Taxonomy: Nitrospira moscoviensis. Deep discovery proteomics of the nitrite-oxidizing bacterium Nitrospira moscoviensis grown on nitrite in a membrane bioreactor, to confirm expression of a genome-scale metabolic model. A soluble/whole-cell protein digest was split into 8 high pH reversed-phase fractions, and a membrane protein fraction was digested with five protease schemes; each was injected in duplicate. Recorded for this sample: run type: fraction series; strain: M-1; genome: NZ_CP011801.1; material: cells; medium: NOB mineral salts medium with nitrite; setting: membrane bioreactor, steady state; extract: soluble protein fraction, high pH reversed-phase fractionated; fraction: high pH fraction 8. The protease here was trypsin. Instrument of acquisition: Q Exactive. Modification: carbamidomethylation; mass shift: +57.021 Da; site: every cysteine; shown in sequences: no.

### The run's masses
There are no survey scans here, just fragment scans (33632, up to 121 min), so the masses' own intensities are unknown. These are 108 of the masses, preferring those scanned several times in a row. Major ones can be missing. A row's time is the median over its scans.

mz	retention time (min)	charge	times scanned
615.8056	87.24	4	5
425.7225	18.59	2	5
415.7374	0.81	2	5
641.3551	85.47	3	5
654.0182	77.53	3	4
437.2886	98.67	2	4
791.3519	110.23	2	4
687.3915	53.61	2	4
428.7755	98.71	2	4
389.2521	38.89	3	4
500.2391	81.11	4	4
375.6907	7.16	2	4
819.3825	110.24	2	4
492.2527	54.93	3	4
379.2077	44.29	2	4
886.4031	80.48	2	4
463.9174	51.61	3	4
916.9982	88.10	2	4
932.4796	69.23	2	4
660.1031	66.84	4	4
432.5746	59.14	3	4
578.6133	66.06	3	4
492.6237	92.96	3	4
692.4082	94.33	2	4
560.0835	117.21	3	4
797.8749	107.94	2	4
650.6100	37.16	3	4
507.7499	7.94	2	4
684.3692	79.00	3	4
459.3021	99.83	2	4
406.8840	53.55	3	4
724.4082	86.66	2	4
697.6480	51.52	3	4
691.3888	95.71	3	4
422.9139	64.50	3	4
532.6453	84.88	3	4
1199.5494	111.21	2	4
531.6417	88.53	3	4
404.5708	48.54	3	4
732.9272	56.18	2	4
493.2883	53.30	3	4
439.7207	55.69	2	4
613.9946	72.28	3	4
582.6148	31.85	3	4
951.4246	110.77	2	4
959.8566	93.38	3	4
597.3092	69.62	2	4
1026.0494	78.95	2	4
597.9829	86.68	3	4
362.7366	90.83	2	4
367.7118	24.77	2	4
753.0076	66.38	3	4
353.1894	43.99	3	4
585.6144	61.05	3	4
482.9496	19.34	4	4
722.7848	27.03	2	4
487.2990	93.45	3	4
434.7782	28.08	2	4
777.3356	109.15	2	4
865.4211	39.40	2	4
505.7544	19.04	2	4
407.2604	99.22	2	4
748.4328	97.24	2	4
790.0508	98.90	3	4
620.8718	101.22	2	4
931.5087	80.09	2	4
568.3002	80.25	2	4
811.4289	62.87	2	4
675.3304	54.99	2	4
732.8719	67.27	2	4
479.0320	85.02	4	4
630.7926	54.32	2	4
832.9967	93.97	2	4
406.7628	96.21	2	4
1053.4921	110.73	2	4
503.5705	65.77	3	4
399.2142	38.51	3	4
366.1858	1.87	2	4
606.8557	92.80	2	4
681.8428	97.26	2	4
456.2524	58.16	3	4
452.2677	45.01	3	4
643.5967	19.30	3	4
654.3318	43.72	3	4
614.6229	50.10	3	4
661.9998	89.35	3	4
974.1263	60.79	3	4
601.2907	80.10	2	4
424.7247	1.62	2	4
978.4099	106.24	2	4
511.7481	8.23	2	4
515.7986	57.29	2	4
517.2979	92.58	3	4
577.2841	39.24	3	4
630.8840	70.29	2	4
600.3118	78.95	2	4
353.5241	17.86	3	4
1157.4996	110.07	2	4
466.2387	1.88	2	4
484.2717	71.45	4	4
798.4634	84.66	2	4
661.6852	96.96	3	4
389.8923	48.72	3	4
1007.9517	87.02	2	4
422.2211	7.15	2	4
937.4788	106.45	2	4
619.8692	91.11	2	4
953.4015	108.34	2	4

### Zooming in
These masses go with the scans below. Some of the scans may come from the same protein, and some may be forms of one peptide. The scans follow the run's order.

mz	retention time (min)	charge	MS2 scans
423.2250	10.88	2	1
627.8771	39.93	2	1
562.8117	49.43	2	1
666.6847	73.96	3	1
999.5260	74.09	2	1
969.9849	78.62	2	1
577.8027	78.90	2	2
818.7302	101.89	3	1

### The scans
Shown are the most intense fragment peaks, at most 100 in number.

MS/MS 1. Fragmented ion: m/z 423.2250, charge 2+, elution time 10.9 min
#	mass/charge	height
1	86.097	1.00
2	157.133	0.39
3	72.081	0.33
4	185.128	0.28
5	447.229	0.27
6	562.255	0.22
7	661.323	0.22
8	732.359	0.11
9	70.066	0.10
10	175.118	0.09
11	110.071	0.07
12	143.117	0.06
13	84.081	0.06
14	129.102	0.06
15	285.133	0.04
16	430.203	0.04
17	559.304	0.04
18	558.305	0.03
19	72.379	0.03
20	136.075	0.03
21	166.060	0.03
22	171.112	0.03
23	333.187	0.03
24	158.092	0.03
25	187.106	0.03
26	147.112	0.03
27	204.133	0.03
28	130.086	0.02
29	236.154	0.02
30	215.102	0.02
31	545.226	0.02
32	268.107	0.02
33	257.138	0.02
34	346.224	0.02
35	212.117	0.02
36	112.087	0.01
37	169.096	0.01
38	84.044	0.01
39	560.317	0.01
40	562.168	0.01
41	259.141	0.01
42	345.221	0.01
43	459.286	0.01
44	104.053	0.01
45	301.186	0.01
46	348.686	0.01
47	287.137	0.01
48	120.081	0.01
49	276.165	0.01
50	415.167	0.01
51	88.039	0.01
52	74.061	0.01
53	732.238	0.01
Fragment annotation: y1 +R (175.12), y2 +T (276.17), y3 +G (333.19), y4 +N (447.23), y5 +D (562.26), y6 +V (661.32), y7 +A (732.36), b2 +LA (185.13), y1-NH3 (158.09), y2-NH3 (259.14), y4-NH3 (430.20), y5-NH3 (545.23), a2 (157.13), AV-CO internal (143.12), AV internal (171.11), VD-CO internal (187.11), VD internal (215.10), imm. V (72.08), imm. T (74.06), imm. L/I (86.10), imm. D (88.04), imm. R-NH3 (112.09)
Best match: LAVDNGTR
Chance of being right: 99%

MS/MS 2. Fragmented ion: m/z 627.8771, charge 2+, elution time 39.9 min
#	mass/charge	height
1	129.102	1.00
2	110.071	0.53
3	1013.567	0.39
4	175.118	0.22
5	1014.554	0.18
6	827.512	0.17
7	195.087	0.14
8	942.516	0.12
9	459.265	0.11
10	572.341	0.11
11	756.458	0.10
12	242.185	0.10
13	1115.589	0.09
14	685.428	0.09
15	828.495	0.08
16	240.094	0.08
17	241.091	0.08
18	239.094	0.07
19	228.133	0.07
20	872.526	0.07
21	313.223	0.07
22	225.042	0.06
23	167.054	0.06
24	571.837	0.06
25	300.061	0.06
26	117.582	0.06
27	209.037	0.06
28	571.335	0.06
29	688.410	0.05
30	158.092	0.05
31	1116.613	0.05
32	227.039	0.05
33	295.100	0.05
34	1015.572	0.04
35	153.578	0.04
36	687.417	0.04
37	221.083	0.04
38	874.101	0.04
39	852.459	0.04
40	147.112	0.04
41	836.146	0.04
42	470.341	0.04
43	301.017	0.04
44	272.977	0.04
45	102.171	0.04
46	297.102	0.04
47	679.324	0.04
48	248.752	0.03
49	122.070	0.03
Fragment annotation: y1 +R (175.12), y4 +GQV (459.27), y5 +I (572.34), y6 +L (685.43), y7 +A (756.46), y8 +A (827.51), y9 +D (942.52), y10 +A (1013.57), y11^2 +K (571.34), b2 +LK (242.19), b3 +A (313.22), y1-NH3 (158.09), y11^2 iso1 (571.84)
Best match: LKADAALIGQVR
Chance of being right: 99%

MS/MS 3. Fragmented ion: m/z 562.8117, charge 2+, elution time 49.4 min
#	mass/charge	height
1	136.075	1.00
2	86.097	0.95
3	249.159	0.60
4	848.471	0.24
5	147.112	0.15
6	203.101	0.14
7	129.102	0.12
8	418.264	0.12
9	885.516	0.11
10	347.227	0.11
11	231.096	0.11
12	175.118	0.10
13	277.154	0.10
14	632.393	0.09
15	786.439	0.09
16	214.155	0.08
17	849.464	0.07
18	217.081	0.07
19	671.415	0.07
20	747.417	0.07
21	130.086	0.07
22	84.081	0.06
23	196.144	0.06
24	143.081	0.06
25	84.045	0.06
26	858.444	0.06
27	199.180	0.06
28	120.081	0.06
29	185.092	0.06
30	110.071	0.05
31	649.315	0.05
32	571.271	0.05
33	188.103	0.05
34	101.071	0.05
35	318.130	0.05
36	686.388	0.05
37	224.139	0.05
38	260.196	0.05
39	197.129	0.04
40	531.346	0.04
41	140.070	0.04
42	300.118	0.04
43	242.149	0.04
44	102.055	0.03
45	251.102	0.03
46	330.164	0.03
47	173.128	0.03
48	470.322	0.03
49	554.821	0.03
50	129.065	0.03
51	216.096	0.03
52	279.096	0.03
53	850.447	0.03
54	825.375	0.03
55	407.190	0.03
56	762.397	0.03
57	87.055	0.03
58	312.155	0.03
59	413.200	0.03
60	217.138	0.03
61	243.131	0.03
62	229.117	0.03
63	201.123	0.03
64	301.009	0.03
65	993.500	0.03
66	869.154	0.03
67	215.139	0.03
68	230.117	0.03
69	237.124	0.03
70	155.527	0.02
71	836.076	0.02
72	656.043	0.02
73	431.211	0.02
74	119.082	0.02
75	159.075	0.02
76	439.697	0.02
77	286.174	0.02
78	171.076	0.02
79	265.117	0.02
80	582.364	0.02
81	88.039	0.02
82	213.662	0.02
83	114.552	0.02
Fragment annotation: y1 +K (147.11), y2 +I (260.20), y3 +S (347.23), y4 +A (418.26), y5 +I (531.35), y6 +T (632.39), y7 +D (747.42), y8 +T (848.47), b2 +LY (277.15), y1-H2O (129.10), y1-NH3 (130.09), a2 (249.16), AS internal (159.08), SI-CO internal (173.13), TI-H2O internal (197.13), SI internal (201.12), TI internal (215.14), TD internal (217.08), YT-CO internal (237.12), YT internal (265.12), TIA internal (286.17), TDT-H2O internal (300.12), DTI-H2O internal (312.16), TDT internal (318.13), DTI internal (330.16), TDTI internal (431.21), imm. K-NH3 (84.08), imm. L/I (86.10), imm. D (88.04), imm. Y (136.08)
Best match: LYTDTIASIK
Chance of being right: 99%

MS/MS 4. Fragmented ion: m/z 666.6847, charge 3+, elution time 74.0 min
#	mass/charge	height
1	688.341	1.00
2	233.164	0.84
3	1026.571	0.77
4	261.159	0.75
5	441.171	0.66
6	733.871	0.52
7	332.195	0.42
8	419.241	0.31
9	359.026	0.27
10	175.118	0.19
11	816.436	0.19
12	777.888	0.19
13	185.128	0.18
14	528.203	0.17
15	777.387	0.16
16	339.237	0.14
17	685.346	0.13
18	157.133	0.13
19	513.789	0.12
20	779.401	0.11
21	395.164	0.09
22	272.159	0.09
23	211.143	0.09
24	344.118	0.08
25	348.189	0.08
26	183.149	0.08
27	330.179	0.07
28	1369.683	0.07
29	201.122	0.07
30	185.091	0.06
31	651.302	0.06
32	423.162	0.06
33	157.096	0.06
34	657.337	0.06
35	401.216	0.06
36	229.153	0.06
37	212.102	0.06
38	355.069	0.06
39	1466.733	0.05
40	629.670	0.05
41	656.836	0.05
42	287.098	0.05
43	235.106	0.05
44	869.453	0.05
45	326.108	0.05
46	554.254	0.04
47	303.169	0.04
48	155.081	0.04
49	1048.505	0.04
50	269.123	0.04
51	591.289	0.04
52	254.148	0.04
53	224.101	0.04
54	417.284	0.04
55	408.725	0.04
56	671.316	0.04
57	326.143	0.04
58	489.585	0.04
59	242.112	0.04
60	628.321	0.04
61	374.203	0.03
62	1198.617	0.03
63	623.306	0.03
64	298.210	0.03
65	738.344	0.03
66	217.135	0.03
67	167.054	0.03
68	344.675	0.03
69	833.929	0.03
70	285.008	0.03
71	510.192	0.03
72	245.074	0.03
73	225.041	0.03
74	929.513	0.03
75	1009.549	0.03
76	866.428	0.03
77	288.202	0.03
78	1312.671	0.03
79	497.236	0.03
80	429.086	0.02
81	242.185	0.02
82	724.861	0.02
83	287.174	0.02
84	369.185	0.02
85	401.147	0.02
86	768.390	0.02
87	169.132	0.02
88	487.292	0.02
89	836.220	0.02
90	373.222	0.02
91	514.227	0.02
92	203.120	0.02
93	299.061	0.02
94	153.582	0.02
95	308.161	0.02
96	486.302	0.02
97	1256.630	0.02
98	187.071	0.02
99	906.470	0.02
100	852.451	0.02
Fragment annotation: y1 +R (175.12), y2 +I (288.20), y3 +M (419.24), y5 +GD (591.29), y6 +P (688.34), y6^2 (344.68), y7 +K (816.44), y7^2 (408.73), y8 +L (929.51), y9 +P (1026.57), y9^2 (513.79), y11 +GD (1198.62), y12^2 +G (628.32), y13 +G (1312.67), y13^2 (656.84), y14 +G (1369.68), y14^2 (685.35), y15 +P (1466.73), y15^2 (733.87), y16^2 +S (777.39), y17^2 +L (833.93), y18^2 +A (869.45), b2 +FL (261.16), b3 +A (332.20), y6-NH3 (671.32), y9-NH3 (1009.55), y15-H2O^2 (724.86), a2 (233.16), PG internal (155.08), SP-CO internal (157.10), LA-CO internal (157.13), PL-CO internal (183.15), SP internal (185.09), LA internal (185.13), LS internal (201.12), PL internal (211.14), PGG internal (212.10), SPG-H2O internal (224.10), SPG internal (242.11), LK internal (242.19), ALS-H2O internal (254.15), PGGG internal (269.12), ALS internal (272.16), GGGD internal (287.10), LAL internal (298.21), PGGGG internal (326.14), PLK internal (339.24), PGDM internal (401.15), PGGGGD internal (441.17), PGDMI internal (514.23), y13^2 iso1 (657.34), y16^2 iso1 (777.89)
Best match: FLALSPGGGGDPLKPGDMIR
Chance of being right: 99%

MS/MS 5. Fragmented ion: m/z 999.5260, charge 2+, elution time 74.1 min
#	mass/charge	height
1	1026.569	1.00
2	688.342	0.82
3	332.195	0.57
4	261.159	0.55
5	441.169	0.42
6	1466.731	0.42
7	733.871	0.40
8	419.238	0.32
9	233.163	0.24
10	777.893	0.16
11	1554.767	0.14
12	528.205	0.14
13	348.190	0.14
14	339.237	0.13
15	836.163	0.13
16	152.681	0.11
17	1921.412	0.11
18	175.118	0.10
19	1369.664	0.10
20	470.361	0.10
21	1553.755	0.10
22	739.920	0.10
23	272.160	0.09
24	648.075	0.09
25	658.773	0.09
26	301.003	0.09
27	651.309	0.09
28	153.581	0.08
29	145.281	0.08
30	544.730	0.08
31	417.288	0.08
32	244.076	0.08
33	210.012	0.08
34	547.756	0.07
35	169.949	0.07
Same neutral mass as scan 4, at another charge and at about the same time. Shared peaks include scan 4's b2, b3, y1, y3, y6, y9, y15 and y15^2.
Fragment annotation: y1 +R (175.12), y3 +MI (419.24), y6 +PGD (688.34), y9 +PLK (1026.57), y15 (1466.73), y15^2 (733.87), y16 +S (1553.76), b2 +FL (261.16), b3 +A (332.20), a2 (233.16), ALS internal (272.16), PLK internal (339.24), PGGGGD internal (441.17), y16 iso1 (1554.77)
Best match: FLALSPGGGGDPLKPGDMIR
Chance of being right: 90%

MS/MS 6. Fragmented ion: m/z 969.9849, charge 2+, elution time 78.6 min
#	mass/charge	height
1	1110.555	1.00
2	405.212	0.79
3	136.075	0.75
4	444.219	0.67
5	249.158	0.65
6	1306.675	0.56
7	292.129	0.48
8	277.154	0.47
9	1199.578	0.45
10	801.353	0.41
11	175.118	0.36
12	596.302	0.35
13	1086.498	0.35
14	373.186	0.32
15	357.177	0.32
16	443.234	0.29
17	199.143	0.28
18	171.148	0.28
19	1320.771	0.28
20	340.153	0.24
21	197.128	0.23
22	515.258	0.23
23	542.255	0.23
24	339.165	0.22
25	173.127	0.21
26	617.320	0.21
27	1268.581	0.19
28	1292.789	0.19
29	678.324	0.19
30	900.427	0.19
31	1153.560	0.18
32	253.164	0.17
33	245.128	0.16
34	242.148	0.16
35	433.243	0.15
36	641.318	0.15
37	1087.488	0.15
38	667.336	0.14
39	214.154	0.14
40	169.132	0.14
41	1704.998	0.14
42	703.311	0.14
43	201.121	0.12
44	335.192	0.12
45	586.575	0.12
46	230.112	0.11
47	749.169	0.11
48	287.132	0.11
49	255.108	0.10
Fragment annotation: y1 +R (175.12), y6 (801.35), y7 +V (900.43), y8 +W (1086.50), y9 +L (1199.58), b2 +VV (199.14), b7 (641.32), y2-NH3 (287.13), a2 (171.15), VAA internal (242.15), VAAD internal (357.18), imm. Y (136.08)
Best match: VVAADGQVLWVGNYYER
Chance of being right: 90%

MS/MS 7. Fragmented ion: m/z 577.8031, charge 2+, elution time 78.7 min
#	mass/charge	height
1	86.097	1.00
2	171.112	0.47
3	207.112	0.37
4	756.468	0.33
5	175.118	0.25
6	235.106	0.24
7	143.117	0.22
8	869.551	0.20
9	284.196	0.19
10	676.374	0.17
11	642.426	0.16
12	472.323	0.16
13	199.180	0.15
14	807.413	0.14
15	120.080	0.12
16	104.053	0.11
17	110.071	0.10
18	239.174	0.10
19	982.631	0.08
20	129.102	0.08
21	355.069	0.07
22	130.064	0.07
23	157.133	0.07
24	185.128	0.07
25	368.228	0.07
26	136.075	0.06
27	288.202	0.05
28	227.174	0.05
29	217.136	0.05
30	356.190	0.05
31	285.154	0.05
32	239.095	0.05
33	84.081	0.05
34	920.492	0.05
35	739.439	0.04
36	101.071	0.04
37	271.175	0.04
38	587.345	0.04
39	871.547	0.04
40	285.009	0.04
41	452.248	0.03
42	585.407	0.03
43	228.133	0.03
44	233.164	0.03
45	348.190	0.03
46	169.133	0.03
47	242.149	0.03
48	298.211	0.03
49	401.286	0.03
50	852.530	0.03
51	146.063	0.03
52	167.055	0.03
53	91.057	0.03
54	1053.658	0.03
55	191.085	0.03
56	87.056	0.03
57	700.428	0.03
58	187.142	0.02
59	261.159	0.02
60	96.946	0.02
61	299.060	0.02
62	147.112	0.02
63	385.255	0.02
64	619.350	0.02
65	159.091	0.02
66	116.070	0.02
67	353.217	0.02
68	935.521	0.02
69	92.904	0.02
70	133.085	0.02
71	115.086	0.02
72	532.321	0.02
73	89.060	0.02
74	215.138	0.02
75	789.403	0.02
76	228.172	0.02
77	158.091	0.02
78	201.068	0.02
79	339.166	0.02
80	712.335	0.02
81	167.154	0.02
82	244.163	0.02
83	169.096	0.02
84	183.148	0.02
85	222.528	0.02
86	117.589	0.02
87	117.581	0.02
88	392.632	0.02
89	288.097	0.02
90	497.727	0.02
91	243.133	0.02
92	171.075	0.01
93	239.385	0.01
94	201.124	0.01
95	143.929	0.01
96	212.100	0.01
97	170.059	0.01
Fragment annotation: y1 +R (175.12), y2 +L (288.20), y3 +P (385.26), y4 +F (532.32), y5 +S (619.35), y6 +G (676.37), y7 +M (807.41), y8 +L (920.49), b2 +SF (235.11), b3 +L (348.19), y1-NH3 (158.09), y2-NH3 (271.18), y3-NH3 (368.23), y7-H2O (789.40), a2 (207.11), FL-CO internal (233.16), FL internal (261.16), imm. L/I (86.10), imm. M (104.05), imm. F (120.08)
Best match: SFLMGSFPLR
Chance of being right: 99%
Looks chimeric with: VALLNGLAIIR, charge 2, m/z 576.87; its peaks: b2 (171.11), b3 (284.20), y3 (401.29), y4 (472.32), y5 (585.41), y6 (642.43), y7 (756.47), y8 (869.55), y9 (982.63)

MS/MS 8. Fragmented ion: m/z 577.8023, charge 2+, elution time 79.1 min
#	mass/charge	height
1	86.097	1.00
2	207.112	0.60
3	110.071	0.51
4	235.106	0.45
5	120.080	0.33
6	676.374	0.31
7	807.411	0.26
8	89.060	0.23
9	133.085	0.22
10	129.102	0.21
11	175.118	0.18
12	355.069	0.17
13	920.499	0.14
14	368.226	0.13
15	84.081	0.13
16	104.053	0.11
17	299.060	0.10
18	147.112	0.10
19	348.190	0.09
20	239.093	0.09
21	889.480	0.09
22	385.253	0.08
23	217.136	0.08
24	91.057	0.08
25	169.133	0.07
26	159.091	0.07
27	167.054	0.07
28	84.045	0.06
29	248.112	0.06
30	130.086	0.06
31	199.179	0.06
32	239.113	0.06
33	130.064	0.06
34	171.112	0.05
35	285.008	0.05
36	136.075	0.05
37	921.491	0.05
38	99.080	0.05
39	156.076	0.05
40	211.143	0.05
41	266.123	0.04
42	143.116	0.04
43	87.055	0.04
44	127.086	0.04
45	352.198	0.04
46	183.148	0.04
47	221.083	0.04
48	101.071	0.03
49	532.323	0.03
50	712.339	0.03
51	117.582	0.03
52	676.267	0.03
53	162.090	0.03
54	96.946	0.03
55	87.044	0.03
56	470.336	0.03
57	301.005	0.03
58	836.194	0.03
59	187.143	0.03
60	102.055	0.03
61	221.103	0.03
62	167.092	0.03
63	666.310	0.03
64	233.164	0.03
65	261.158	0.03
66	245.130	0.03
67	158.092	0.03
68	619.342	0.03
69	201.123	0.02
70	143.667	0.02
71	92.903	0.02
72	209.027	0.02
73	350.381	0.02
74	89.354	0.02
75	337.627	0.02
Same precursor as scan 7 and at about the same time. The peaks in common include that scan's b2, b3, y1, y3, y4, y6, y7 and y8.
Fragment annotation: y1 +R (175.12), y3 +PL (385.25), y4 +F (532.32), y6 +GS (676.37), y7 +M (807.41), y8 +L (920.50), b2 +SF (235.11), b3 +L (348.19), y1-NH3 (158.09), y3-NH3 (368.23), a2 (207.11), PL-CO internal (183.15), PL internal (211.14), LM-CO internal (217.14), FL-CO internal (233.16), LM internal (245.13), FL internal (261.16), imm. L/I (86.10), imm. M (104.05), imm. F (120.08)
Best match: SFLMGSFPLR
Chance of being right: 99%

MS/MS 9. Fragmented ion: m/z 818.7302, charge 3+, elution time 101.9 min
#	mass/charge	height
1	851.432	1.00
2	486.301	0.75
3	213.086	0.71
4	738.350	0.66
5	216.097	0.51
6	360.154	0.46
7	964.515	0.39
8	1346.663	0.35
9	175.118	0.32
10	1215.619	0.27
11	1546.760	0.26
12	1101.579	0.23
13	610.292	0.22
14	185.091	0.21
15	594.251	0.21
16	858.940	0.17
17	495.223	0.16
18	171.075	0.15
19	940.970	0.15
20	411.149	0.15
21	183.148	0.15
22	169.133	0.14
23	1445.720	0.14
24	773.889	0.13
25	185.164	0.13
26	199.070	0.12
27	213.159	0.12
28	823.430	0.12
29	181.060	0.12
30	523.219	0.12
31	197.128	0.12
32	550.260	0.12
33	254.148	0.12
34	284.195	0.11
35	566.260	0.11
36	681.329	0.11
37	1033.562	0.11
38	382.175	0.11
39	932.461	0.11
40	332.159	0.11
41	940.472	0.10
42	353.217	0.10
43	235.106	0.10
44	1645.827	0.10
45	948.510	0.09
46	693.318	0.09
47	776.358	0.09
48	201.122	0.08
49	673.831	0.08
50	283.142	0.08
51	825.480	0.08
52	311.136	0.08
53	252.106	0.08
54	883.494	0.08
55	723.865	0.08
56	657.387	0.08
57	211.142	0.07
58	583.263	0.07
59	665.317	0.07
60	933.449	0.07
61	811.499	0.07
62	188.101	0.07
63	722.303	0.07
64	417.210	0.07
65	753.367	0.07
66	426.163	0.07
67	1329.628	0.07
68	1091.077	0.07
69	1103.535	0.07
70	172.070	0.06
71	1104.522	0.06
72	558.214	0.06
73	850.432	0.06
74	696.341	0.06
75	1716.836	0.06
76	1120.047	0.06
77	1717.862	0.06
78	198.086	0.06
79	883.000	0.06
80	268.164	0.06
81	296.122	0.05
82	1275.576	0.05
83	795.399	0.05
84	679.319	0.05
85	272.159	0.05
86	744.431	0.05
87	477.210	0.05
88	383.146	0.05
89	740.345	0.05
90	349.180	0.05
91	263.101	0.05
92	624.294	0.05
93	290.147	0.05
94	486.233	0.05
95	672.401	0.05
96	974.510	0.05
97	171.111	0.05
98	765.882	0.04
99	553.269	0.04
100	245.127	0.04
Fragment annotation: y1 +R (175.12), y3 +SS (349.18), y5 +GF (553.27), y6 +G (610.29), y7 +A (681.33), y8 +G (738.35), y9 +L (851.43), y10 +I (964.52), y11 +H (1101.58), y12 +N (1215.62), y13 +M (1346.66), y13^2 (673.83), y14 +V (1445.72), y15 +T (1546.76), y15^2 (773.89), y16 +V (1645.83), y16^2 (823.43), y18^2 +YA (940.47), y21^2 +PDF (1120.05), b2 +TN (216.10), b15 (1716.84), y2-NH3 (245.13), y3-NH3 (332.16), y9-H2O^2 (417.21), y13-NH3 (1329.63), y13-NH3^2 (665.32), y17-NH3^2 (850.43), b2-H2O (198.09), b2-NH3 (199.07), b3-NH3 (296.12), b4-NH3 (411.15), b5-NH3 (558.21), a2 (188.10), AV internal (171.11), PD-CO internal (185.09), VT internal (201.12), PD internal (213.09), YA internal (235.11), NH internal (252.11), AVT-H2O internal (254.15), DF internal (263.10), AVT internal (272.16), FY-CO internal (283.14), ILG internal (284.20), FY internal (311.14), PDF internal (360.15), FYA internal (382.18), MNH internal (383.15), DFY internal (426.16), PDFY internal (523.22), PDFYA internal (594.25), PDFYAV internal (693.32), y18^2 iso1 (940.97)
Best match: TNPDFYAVTVMNHILGAGGFSSR
Chance of being right: 99%

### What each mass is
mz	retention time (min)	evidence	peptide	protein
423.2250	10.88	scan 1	LAVDNGTR	yrbD
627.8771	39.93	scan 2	LKADAALIGQVR	Lipoprotein (A0A0K2G8H7)
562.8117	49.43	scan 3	LYTDTIASIK	yrbD
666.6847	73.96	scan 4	FLALSPGGGGDPLKPGDMIR	yrbD
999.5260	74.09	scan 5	FLALSPGGGGDPLKPGDMIR	yrbD
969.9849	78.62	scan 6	VVAADGQVLWVGNYYER	Lipoprotein (A0A0K2G8H7)
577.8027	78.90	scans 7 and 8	SFLMGSFPLR	Putative Zn-dependent peptidase, M16 family (A0A0K2GIW3)
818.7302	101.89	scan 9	TNPDFYAVTVMNHILGAGGFSSR	Putative Zn-dependent peptidase, M16 family (A0A0K2GIW3)

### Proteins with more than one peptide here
- Scans 1, 3, 4 and 5: 3 peptides of Putative ABC transporter, periplasmic binding component, ATP-dependent toluene efflux transporter (yrbD, A0A0K2G8H8). These scans cover residues 81-98 and 107-126 of its 147 residues.
- Scans 2 and 6: 2 peptides of Lipoprotein (NITMOv2_0841, A0A0K2G8H7). These scans cover residues 149-160 and 184-200 of its 244 residues.
- Scans 7, 8 and 9: 2 peptides of Putative Zn-dependent peptidase, M16 family (NITMOv2_4177, A0A0K2GIW3). These scans cover residues 295-317 and 385-394 of its 461 residues.